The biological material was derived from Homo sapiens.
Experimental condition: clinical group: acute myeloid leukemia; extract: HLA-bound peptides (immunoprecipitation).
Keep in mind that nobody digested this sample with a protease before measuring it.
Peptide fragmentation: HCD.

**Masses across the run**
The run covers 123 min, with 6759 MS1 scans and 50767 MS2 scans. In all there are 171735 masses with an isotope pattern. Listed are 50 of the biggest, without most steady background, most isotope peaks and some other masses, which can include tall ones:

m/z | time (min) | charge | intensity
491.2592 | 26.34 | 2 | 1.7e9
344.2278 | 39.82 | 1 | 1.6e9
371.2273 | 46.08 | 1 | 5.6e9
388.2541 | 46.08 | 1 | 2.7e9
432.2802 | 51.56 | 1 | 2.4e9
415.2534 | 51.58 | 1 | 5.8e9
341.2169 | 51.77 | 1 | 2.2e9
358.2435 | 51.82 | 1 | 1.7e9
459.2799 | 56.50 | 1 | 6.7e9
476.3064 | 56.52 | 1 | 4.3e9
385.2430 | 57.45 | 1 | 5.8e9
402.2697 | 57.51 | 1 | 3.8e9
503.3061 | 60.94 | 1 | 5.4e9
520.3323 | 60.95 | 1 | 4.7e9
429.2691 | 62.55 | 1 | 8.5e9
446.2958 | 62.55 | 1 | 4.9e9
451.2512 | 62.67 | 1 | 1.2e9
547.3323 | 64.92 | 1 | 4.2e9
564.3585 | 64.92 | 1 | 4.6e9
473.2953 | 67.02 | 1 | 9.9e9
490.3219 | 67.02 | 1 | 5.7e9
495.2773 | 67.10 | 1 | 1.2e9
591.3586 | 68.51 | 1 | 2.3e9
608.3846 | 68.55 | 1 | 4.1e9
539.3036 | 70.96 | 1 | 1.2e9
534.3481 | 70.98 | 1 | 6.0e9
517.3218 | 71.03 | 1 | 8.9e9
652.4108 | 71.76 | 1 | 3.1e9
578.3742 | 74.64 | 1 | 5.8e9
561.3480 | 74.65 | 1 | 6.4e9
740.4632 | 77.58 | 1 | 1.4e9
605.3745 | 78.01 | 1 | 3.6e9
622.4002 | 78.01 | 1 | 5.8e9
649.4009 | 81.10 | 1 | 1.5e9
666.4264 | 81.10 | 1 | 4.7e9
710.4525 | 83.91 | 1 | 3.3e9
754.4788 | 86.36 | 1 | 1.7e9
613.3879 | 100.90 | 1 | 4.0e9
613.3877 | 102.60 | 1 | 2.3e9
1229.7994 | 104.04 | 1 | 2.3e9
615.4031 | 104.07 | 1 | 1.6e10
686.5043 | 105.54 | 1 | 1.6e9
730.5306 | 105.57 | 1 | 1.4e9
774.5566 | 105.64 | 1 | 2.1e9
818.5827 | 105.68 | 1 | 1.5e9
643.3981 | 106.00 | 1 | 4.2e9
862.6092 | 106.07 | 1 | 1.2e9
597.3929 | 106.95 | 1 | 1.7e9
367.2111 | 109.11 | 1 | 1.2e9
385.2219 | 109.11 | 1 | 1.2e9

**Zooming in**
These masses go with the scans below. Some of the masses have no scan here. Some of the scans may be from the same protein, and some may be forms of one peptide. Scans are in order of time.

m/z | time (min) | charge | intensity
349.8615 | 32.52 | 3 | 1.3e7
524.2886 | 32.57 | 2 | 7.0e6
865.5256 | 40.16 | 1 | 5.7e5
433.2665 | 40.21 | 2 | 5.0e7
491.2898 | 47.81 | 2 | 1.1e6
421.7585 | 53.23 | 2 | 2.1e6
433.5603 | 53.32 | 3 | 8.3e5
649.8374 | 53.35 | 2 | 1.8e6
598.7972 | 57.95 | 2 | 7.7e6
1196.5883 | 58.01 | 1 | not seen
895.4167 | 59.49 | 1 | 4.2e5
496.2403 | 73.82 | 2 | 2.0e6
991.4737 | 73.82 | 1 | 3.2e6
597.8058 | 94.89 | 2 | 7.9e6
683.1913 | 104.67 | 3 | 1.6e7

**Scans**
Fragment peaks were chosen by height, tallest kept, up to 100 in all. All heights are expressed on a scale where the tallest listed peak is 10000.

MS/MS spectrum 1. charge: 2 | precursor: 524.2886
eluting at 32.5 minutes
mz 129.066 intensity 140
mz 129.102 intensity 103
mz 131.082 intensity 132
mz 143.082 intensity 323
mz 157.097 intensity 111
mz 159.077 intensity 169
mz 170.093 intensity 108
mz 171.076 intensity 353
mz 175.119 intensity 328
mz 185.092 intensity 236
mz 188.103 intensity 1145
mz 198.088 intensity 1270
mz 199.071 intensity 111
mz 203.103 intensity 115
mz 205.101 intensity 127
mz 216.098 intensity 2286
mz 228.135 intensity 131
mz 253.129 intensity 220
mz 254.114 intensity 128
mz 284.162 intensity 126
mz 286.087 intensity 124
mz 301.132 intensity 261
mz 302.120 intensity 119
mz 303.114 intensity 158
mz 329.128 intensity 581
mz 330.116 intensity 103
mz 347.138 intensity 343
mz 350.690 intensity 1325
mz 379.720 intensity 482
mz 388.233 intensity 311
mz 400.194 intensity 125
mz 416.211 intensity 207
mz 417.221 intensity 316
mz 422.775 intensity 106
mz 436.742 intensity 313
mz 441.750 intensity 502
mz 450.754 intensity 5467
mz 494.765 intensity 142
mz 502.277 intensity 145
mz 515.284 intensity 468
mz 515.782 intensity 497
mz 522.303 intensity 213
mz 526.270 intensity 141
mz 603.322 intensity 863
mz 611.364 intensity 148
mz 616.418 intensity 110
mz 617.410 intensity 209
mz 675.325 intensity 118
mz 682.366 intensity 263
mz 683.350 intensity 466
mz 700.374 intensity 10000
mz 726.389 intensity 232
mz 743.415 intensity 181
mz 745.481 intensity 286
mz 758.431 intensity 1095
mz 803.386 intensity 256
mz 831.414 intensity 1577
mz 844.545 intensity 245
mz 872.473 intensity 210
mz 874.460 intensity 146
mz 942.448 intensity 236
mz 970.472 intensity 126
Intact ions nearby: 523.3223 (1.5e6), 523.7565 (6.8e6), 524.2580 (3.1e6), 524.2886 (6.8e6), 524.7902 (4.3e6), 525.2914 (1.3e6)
Sequence: ASNPRVTRF
Confidence in the match: 90%
Source protein: Histone chaperone ASF1B (ASF1B, Q9NVP2) (or a close relative)
Peak identities: 758.431 -> y6-NH3, 441.750 -> b8²⁺, 515.782 -> prec-NH3²⁺, 379.720 -> y6-NH3²⁺, 515.284 -> prec-H2O²⁺, 436.742 -> y7-NH3²⁺, 388.233 -> y6²⁺, 726.389 -> b7, 522.303 -> y4, 872.473 -> y7-NH3, 159.077 -> b2, 526.270 -> b5, 131.082 -> a2

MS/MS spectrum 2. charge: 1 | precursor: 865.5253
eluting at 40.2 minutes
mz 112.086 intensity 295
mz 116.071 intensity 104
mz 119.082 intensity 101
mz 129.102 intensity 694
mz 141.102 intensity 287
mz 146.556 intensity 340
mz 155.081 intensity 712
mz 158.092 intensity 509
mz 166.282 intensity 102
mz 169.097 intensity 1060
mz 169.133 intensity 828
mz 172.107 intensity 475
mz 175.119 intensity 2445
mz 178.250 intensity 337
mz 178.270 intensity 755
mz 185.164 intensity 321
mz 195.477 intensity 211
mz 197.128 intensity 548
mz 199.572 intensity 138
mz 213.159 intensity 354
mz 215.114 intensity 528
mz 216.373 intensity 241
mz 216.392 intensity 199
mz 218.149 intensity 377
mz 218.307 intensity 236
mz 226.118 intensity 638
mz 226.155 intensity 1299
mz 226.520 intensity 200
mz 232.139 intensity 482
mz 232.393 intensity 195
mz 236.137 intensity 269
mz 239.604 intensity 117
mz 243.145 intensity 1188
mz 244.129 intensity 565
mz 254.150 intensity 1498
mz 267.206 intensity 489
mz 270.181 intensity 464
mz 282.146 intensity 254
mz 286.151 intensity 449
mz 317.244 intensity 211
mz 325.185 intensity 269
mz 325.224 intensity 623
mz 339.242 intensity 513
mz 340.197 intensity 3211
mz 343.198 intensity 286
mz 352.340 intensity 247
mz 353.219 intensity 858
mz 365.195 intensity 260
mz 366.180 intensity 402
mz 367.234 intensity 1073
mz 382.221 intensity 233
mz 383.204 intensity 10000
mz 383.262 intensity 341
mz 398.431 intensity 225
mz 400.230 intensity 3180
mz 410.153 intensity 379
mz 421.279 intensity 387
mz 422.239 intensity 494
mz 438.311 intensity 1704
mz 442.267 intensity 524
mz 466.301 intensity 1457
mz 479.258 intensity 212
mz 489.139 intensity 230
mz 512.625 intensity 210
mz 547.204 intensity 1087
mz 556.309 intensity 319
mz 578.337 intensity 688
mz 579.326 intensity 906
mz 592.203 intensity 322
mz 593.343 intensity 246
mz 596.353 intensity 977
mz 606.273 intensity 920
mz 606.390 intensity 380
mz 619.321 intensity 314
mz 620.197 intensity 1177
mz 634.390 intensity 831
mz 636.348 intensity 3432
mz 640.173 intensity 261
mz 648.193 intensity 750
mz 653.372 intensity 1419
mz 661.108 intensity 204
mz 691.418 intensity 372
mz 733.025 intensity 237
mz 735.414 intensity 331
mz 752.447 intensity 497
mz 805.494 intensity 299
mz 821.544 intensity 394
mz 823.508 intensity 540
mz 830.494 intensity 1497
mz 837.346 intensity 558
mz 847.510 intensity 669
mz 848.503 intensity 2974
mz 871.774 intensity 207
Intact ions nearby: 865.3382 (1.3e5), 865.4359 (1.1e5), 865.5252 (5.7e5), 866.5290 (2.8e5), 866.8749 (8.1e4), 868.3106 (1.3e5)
Sequence: LVGPVPAGR
Confidence in the match: 99%
Source protein: Histone chaperone ASF1B (ASF1B, Q9NVP2) (or a close relative)
Peak identities: 383.204 -> y4-NH3, 636.348 -> y7-NH3, 400.230 -> y4, 848.503 -> prec-NH3, 175.119 -> y1, 254.150 -> int(VGP), 466.301 -> b5, 653.372 -> y7, 367.234 -> b4, 169.097 -> int(PA), 596.353 -> y6, 579.326 -> y6-NH3, 353.219 -> int(VGPV), 634.390 -> b7, 169.133 -> int(PV-CO), 155.081 -> int(GP), 847.510 -> prec-H2O, 226.118 -> int(PAG), 197.128 -> int(PV), 339.242 -> a4, 752.447 -> y8, 422.239 -> int(PVPAG), 232.139 -> y2, 270.181 -> b3, 691.418 -> b8, 213.159 -> b2, 735.414 -> y8-NH3, 185.164 -> a2, 112.086 -> R-NH3 immonium, 141.102 -> int(PA-CO), 325.185 -> int(VPAG), 382.221 -> y4-H2O

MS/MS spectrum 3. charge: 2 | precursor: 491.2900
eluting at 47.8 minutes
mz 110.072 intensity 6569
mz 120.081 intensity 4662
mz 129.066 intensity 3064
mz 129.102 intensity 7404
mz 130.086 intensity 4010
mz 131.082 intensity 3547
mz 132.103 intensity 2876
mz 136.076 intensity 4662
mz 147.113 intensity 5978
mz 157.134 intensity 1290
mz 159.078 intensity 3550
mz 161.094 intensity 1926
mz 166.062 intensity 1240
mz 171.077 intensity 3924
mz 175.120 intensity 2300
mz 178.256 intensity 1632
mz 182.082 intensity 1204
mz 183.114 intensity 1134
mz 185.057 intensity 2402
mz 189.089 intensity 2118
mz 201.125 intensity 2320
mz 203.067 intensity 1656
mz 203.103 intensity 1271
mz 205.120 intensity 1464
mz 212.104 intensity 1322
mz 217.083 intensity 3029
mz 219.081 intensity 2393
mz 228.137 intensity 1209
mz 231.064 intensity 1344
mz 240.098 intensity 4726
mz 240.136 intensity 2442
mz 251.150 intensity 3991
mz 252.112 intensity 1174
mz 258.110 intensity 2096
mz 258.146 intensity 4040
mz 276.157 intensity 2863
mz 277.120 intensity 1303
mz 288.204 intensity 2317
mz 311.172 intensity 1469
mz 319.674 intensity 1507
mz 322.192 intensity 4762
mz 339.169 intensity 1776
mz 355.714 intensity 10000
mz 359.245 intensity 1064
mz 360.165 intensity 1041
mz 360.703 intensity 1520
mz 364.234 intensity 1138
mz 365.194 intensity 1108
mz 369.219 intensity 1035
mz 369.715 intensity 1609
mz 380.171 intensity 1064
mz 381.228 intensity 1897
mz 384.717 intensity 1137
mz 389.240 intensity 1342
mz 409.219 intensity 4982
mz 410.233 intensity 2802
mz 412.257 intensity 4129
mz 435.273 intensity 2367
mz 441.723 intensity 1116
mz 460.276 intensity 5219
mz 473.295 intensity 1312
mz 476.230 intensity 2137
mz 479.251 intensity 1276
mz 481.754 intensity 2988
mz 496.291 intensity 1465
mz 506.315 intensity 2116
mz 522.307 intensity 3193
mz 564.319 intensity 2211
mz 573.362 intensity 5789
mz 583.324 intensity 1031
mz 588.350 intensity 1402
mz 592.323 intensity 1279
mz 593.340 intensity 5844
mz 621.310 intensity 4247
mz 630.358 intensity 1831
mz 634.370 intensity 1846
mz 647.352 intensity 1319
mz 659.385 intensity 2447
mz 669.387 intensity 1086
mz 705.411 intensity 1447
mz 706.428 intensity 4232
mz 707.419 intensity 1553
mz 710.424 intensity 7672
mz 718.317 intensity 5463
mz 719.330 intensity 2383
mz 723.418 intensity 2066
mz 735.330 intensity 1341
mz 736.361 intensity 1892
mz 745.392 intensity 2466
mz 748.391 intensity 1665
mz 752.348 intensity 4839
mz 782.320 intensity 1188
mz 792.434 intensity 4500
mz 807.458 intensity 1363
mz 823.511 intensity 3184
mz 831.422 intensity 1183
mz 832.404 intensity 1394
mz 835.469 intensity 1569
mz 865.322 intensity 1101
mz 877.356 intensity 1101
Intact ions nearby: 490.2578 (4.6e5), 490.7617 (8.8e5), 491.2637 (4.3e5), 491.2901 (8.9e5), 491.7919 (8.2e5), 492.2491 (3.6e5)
Sequence: SALHIAIEK
Confidence in the match: 99%
Source protein: Transient receptor potential cation channel subfamily V member 2 (TRPV2, Q9Y5S1)
Peak identities: 355.714 -> y6²⁺, 710.424 -> y6, 129.102 -> y1-H2O, 110.072 -> H immonium, 147.113 -> y1, 593.340 -> b6, 573.362 -> y5, 460.276 -> y4, 409.219 -> b4, 706.428 -> b7, 412.257 -> y7²⁺, 258.146 -> y2-H2O, 130.086 -> y1-NH3, 159.078 -> b2, 131.082 -> a2, 522.307 -> b5, 823.511 -> y7, 276.157 -> y2, 435.273 -> int(ALHI), 381.228 -> a4, 835.469 -> b8, 389.240 -> y3, 364.234 -> int(LHI)

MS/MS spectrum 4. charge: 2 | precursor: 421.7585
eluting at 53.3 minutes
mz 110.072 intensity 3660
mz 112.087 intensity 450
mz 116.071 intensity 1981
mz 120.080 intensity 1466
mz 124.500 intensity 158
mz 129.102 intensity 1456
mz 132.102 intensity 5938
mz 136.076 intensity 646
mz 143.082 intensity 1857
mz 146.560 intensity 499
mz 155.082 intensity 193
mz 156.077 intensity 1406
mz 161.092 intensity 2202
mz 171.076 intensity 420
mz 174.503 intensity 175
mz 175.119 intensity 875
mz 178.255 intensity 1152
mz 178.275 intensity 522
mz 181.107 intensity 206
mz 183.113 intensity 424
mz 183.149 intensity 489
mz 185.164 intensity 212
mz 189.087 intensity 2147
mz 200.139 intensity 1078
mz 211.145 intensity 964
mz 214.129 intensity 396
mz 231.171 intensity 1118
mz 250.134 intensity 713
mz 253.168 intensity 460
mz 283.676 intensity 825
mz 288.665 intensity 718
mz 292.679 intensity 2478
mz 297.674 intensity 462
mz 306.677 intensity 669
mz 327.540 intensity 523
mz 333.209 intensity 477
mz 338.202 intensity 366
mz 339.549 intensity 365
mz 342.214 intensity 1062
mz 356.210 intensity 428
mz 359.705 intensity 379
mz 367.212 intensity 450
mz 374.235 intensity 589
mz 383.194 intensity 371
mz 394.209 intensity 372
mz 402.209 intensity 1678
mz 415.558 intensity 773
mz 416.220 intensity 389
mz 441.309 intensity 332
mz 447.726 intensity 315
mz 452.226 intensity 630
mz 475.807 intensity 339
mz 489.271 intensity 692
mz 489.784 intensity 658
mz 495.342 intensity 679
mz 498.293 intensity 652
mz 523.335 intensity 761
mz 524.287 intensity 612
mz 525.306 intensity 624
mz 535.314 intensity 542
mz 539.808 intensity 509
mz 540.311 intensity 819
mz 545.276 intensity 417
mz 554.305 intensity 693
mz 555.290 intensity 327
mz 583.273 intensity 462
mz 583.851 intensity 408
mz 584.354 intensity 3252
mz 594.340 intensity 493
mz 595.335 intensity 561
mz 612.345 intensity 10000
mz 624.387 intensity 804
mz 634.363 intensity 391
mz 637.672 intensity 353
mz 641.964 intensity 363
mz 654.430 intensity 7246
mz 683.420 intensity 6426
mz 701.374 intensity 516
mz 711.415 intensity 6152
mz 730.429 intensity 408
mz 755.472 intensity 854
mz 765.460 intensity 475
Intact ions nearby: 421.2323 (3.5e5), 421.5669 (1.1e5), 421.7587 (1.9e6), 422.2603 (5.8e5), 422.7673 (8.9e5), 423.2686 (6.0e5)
Sequence: STGRPLVI
Confidence in the match: 99%
Source protein: Transcription termination factor 2 (TTF2, Q9UNY4)
Peak identities: 612.345 -> b6, 654.430 -> y6, 683.420 -> a7, 711.415 -> b7, 132.102 -> y1, 584.354 -> a6, 161.092 -> a2, 189.087 -> b2, 402.209 -> b4, 231.171 -> y2, 211.145 -> int(PL), 755.472 -> y7, 250.134 -> b5²⁺, 306.677 -> b6²⁺, 594.340 -> b6-H2O, 183.149 -> int(PL-CO), 297.674 -> b6-H2O²⁺, 112.087 -> R-NH3 immonium, 356.210 -> b7²⁺, 171.076 -> b2-H2O, 214.129 -> int(GR), 441.309 -> y4

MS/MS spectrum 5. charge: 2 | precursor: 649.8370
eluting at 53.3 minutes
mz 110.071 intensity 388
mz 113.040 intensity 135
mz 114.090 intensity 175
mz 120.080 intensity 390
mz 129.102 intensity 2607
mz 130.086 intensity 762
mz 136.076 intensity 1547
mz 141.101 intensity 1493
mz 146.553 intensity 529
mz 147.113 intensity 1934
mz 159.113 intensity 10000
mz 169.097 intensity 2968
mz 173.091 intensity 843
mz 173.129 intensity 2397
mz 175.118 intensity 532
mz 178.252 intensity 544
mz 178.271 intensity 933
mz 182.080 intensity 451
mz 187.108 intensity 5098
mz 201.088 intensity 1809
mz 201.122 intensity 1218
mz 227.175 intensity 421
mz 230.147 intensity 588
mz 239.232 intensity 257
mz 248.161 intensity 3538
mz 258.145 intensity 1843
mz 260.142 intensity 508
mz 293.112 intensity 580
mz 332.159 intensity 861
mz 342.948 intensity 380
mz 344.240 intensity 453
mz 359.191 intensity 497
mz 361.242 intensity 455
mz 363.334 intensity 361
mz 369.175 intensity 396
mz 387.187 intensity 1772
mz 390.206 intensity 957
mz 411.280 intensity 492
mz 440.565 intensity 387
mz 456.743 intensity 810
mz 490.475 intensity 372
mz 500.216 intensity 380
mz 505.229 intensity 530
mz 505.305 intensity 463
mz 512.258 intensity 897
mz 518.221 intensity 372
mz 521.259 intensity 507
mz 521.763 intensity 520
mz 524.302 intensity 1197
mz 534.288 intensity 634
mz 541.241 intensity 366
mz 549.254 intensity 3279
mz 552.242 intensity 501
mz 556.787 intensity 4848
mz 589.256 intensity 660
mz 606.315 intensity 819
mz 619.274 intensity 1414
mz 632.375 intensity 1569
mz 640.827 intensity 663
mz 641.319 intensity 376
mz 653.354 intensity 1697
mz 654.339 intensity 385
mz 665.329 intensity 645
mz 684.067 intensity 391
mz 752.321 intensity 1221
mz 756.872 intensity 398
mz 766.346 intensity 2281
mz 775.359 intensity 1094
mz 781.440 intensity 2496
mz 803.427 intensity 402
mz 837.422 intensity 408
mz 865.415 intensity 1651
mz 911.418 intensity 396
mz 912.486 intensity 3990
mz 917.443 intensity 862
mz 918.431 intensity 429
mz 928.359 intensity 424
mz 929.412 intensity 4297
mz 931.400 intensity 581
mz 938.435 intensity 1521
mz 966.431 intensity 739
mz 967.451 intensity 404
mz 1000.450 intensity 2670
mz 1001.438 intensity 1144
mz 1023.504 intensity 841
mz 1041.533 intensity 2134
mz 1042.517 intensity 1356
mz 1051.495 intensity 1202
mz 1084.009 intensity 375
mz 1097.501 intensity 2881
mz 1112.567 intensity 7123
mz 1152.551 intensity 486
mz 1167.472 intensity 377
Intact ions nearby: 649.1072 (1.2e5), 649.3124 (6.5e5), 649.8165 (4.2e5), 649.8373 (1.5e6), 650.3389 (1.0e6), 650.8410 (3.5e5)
Sequence: SVAEMKEYITK
Confidence in the match: 99%
Source protein: Kinetochore-associated protein DSN1 homolog (DSN1, Q9H410)
Peak identities: 159.113 -> a2, 1112.567 -> y9, 187.108 -> b2, 556.787 -> y9²⁺, 912.486 -> y7, 248.161 -> y2, 169.097 -> b2-H2O, 129.102 -> y1-H2O, 781.440 -> y6, 1041.533 -> y8, 147.113 -> y1, 258.145 -> b3, 201.088 -> int(AE), 387.187 -> b4, 653.354 -> y5, 136.076 -> Y immonium, 938.435 -> b8, 1051.495 -> b9, 524.302 -> y4, 775.359 -> b7, 512.258 -> y8-H2O²⁺, 173.091 -> int(AE-CO), 1023.504 -> y8-H2O, 606.315 -> y10²⁺, 456.743 -> y7²⁺, 130.086 -> y1-NH3, 640.827 -> prec-H2O²⁺, 534.288 -> int(KEYI), 230.147 -> a3, 293.112 -> int(EY), 521.763 -> y8²⁺+i, 260.142 -> int(MK), 521.259 -> y8²⁺, 359.191 -> a4, 1152.551 -> b10, 361.242 -> y3, 369.175 -> b4-H2O, 500.216 -> b5-H2O, 641.319 -> prec-NH3²⁺, 518.221 -> b5

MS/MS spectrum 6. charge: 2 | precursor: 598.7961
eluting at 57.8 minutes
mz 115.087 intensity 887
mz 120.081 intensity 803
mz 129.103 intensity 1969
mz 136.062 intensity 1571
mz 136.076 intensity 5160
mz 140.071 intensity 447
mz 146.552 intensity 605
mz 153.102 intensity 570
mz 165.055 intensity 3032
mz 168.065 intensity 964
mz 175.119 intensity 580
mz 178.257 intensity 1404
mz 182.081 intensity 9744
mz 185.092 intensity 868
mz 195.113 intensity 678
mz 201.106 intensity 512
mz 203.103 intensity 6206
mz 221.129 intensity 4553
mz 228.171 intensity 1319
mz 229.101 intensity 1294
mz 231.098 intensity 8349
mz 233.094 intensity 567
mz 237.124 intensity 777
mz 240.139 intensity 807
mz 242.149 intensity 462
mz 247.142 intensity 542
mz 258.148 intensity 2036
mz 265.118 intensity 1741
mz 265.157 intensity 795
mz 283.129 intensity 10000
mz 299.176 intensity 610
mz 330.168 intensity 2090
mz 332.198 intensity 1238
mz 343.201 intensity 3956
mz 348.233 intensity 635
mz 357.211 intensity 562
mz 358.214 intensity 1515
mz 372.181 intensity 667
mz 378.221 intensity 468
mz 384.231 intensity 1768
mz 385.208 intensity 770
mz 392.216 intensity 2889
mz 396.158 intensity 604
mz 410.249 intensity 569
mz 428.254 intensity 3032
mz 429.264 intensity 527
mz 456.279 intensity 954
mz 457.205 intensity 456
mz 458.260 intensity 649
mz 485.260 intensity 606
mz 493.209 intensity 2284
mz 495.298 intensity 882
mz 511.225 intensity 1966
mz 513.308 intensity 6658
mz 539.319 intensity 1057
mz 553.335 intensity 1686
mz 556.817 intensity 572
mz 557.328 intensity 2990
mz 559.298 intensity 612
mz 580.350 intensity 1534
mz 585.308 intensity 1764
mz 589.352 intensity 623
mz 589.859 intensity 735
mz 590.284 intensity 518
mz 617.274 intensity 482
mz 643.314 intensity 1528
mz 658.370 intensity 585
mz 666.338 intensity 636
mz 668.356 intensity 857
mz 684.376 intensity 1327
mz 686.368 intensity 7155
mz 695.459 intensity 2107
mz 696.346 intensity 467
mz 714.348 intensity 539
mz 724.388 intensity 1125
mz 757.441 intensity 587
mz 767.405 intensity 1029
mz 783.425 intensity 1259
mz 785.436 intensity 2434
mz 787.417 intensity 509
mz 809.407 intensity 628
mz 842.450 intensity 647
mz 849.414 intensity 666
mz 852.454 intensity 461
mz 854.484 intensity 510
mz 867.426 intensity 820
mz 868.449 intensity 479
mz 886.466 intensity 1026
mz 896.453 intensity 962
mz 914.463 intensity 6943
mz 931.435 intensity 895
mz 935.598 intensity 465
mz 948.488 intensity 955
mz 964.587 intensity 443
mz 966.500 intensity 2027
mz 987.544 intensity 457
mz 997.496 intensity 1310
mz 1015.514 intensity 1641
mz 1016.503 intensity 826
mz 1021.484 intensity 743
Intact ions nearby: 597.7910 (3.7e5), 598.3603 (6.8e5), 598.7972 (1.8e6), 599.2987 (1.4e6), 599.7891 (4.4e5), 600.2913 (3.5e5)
Sequence: TEVKVEPMTY
Confidence in the match: 99%
Source protein: Kinetochore-associated protein DSN1 homolog (DSN1, Q9H410)
Peak identities: 283.129 -> y2, 182.081 -> y1, 231.098 -> b2, 686.368 -> b6, 914.463 -> b8, 203.103 -> a2, 136.076 -> Y immonium, 557.328 -> b5, 392.216 -> b7²⁺, 493.209 -> y4-H2O, 330.168 -> b3, 966.500 -> y8, 511.225 -> y4, 265.118 -> y2-H2O, 1015.514 -> b9, 228.171 -> int(VK), 997.496 -> b9-H2O, 229.101 -> int(PM), 783.425 -> b7, 539.319 -> b5-H2O, 886.466 -> a8, 896.453 -> b8-H2O, 948.488 -> y8-H2O, 456.279 -> int(EVKV), 668.356 -> b6-H2O, 867.426 -> y7, 849.414 -> y7-H2O, 458.260 -> b4, 396.158 -> y3-H2O, 233.094 -> int(MT), 357.211 -> int(EVK), 590.284 -> prec-NH3²⁺, 201.106 -> int(PM-CO)

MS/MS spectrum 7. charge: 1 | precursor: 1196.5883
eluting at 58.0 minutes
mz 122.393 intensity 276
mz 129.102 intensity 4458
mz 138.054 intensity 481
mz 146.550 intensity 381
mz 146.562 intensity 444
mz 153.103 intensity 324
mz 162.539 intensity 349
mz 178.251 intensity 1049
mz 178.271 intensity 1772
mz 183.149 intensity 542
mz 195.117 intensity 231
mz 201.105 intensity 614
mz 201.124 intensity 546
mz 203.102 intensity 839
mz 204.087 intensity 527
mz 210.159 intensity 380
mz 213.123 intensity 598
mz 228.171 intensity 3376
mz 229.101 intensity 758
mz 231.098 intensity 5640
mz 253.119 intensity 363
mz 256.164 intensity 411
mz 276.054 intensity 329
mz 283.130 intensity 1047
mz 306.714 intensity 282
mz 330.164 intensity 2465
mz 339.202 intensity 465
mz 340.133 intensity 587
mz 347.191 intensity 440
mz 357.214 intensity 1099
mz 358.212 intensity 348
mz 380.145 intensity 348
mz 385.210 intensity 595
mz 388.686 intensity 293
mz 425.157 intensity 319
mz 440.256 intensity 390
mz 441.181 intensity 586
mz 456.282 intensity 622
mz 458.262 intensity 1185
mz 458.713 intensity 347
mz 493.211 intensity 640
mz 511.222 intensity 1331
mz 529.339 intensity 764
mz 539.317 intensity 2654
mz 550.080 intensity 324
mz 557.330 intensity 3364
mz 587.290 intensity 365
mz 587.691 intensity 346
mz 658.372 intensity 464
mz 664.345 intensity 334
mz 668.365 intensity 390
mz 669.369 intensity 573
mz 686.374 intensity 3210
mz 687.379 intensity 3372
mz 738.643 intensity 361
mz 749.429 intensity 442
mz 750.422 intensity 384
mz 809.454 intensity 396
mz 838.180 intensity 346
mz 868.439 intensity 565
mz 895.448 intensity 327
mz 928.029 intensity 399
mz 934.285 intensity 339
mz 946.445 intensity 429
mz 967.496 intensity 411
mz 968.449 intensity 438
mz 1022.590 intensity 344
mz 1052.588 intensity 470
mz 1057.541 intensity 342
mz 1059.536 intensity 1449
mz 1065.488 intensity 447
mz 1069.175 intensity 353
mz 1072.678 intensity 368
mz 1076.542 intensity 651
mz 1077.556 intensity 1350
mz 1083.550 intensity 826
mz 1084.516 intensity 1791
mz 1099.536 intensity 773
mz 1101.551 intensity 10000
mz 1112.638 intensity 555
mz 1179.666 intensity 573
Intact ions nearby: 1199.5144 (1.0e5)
Same neutral mass as scan 6, in a different charge state and at about the same time. Shared peaks include that scan's b2, b3, b4, b5, b6, y2 and y4.
Sequence: TEVKVEPMTY
Confidence in the match: 99%
Source protein: Kinetochore-associated protein DSN1 homolog (DSN1, Q9H410)
Peak identities: 231.098 -> b2, 557.330 -> b5, 686.374 -> b6, 539.317 -> b5-H2O, 330.164 -> b3, 511.222 -> y4, 458.262 -> b4, 357.214 -> int(EVK), 283.130 -> y2, 203.102 -> a2, 529.339 -> a5, 493.211 -> y4-H2O, 456.282 -> int(EVKV), 339.202 -> int(EVK-H2O), 668.365 -> b6-H2O

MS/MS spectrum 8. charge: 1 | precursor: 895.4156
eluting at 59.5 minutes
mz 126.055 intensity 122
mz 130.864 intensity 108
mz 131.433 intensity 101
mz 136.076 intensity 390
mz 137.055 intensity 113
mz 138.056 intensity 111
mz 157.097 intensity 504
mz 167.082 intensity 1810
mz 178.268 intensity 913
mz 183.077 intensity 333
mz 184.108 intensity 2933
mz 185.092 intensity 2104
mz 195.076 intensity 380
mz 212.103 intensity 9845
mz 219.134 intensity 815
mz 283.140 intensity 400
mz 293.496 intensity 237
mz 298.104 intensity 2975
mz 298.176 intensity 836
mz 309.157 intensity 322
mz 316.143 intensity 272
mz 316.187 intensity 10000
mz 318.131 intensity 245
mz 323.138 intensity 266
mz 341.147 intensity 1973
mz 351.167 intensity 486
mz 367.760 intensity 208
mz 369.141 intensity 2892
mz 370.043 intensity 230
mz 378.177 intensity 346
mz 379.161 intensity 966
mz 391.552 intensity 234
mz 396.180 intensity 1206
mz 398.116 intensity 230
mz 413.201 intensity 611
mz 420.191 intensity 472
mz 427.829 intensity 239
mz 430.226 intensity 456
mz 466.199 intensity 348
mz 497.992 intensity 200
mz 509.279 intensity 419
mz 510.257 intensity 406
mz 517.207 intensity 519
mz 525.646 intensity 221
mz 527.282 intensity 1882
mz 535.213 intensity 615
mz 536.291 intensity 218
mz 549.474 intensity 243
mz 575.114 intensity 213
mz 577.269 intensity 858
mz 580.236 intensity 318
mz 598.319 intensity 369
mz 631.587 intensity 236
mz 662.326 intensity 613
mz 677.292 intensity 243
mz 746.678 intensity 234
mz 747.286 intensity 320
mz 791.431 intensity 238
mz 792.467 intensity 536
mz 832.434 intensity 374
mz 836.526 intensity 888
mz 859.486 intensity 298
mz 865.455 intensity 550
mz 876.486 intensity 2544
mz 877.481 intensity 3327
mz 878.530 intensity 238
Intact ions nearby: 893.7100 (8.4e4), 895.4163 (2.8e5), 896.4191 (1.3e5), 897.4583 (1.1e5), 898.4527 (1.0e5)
Sequence: [Gln->pyro-Glu]-QADAPNPSL
Confidence in the match: 99%
Source protein: Histone chaperone ASF1B (ASF1B, Q9NVP2)
Peak identities: 316.187 -> y3, 298.104 -> b3, 369.141 -> b4, 341.147 -> a4, 527.282 -> y5, 298.176 -> y3-H2O, 219.134 -> y2, 413.201 -> y4-NH3, 430.226 -> y4, 510.257 -> y5-NH3, 283.140 -> int(APN), 598.319 -> y6, 183.077 -> b2, 309.157 -> int(PNP), 580.236 -> b6, 677.292 -> b7

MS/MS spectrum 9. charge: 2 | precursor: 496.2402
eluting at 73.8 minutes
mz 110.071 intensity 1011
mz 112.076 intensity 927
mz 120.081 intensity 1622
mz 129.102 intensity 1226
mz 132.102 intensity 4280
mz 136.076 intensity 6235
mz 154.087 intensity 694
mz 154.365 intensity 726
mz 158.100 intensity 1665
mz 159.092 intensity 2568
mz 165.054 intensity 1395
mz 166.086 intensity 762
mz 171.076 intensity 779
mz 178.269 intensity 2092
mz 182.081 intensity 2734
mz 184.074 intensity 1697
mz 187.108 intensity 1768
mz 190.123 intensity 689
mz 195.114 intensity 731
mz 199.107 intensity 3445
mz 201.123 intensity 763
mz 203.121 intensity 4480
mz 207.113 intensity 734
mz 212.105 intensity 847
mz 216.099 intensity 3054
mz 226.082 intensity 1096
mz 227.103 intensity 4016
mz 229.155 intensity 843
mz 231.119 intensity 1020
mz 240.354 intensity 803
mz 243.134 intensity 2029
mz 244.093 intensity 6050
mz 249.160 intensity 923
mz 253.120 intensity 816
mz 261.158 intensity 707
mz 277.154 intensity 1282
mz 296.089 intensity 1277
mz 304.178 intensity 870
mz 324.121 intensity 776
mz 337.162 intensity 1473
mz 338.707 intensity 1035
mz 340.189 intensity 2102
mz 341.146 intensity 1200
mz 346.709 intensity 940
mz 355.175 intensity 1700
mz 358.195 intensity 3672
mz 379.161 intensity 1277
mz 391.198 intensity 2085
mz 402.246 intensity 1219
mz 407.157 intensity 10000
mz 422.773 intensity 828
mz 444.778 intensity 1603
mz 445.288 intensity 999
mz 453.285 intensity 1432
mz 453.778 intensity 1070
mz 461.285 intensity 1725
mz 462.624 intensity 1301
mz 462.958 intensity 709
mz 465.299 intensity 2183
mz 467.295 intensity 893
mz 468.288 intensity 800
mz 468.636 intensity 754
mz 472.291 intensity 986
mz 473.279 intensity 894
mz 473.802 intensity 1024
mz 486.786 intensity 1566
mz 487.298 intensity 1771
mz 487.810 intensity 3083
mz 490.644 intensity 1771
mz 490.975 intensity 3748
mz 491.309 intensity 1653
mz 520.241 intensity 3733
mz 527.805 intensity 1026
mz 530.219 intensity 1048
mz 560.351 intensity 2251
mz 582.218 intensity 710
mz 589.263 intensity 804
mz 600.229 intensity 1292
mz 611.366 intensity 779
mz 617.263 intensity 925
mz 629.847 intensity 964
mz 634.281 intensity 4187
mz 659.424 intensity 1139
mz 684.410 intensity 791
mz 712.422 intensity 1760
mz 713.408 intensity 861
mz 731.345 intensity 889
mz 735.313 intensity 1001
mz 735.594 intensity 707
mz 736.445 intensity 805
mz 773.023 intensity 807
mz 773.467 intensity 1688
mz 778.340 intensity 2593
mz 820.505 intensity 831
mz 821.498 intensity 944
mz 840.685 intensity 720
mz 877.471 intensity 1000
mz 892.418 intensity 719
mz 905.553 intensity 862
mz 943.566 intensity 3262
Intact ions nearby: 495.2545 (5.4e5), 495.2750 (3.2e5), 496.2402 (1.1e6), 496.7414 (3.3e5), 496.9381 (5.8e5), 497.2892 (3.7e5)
Sequence: NEYLNPEL
Confidence in the match: 98%
Source protein: Histone chaperone ASF1B (ASF1B, Q9NVP2)
Peak identities: 407.157 -> b3, 136.076 -> Y immonium, 244.093 -> b2, 132.102 -> y1, 634.281 -> b5, 520.241 -> b4, 358.195 -> y3, 216.099 -> a2, 340.189 -> y3-H2O, 391.198 -> int(YLN), 243.134 -> y2-H2O, 379.161 -> a3, 341.146 -> int(NPE), 226.082 -> b2-H2O, 617.263 -> b5-NH3, 731.345 -> b6

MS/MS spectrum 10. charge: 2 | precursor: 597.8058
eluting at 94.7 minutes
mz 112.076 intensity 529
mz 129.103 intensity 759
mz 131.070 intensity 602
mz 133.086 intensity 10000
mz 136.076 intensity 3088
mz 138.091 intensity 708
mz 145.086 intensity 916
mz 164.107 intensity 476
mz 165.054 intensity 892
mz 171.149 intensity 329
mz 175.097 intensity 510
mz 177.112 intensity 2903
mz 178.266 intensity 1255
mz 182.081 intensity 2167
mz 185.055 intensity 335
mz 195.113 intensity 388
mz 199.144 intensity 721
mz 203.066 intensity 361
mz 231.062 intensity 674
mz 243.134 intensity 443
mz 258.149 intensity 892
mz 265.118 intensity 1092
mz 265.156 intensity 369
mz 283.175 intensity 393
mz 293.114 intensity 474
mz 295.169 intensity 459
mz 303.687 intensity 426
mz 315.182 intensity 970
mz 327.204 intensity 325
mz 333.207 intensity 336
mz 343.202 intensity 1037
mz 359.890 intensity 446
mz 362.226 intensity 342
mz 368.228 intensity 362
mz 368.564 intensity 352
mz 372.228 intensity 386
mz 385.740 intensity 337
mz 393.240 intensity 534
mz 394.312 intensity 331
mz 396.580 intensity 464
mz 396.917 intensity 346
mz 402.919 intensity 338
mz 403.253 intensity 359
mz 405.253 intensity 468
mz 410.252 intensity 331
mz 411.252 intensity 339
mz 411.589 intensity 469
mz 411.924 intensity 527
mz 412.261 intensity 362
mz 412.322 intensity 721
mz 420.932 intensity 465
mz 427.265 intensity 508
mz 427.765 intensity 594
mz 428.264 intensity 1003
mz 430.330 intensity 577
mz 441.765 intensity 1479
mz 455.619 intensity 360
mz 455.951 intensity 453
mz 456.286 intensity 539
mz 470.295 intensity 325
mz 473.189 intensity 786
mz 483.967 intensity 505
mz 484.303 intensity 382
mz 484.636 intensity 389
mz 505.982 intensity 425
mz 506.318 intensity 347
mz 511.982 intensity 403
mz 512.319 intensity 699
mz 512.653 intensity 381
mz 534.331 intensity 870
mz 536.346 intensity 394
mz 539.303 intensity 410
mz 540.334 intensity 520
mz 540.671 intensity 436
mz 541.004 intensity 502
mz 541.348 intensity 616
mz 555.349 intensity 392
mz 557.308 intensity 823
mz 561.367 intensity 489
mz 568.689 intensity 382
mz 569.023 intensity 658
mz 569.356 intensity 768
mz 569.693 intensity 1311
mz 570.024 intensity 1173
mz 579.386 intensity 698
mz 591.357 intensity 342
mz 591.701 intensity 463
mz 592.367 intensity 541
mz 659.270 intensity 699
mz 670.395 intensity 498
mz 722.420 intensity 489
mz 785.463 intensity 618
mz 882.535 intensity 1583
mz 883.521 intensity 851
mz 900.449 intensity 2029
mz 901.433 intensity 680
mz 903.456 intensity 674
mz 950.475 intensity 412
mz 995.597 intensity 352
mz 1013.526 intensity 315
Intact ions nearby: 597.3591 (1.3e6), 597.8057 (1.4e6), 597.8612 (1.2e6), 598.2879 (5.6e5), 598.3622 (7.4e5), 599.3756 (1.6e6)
Sequence: DDLEWKIIY
Confidence in the match: 99%
Source protein: Histone chaperone ASF1B (ASF1B, Q9NVP2)
Peak identities: 136.076 -> Y immonium, 182.081 -> y1, 900.449 -> b7, 473.189 -> b4, 659.270 -> b5, 231.062 -> b2, 722.420 -> y5, 295.169 -> y2, 536.346 -> y4, 203.066 -> a2, 1013.526 -> b8

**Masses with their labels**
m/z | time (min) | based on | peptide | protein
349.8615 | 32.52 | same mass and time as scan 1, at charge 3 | ASNPRVTRF | ASF1B (or a close relative)
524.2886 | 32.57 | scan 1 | ASNPRVTRF | ASF1B (or a close relative)
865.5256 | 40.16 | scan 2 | LVGPVPAGR | ASF1B (or a close relative)
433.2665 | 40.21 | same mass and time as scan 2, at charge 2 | LVGPVPAGR | ASF1B (or a close relative)
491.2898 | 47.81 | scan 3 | SALHIAIEK | TRPV2
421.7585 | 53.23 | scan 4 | STGRPLVI | TTF2
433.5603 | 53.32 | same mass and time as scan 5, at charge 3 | SVAEMKEYITK | DSN1
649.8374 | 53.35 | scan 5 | SVAEMKEYITK | DSN1
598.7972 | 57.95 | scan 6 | TEVKVEPMTY | DSN1
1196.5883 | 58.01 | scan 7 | TEVKVEPMTY | DSN1
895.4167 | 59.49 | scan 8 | [Gln->pyro-Glu]-QADAPNPSL | ASF1B
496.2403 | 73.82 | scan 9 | NEYLNPEL | ASF1B
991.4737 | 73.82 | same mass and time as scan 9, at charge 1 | NEYLNPEL | ASF1B
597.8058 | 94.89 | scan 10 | DDLEWKIIY | ASF1B
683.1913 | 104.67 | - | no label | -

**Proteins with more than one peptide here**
- Scans 1, 2, 8, 9 and 10: 5 peptides of Histone chaperone ASF1B (ASF1B, Q9NVP2). These scans cover residues 36-44, 61-69, 75-83, 115-122 and 141-149 of its 202 residues. 2 of the peptides could also come from a close relative.
- Scans 5, 6 and 7: 2 peptides of Kinetochore-associated protein DSN1 homolog (DSN1, Q9H410). These scans cover residues 207-217 and 250-259 of its 356 residues.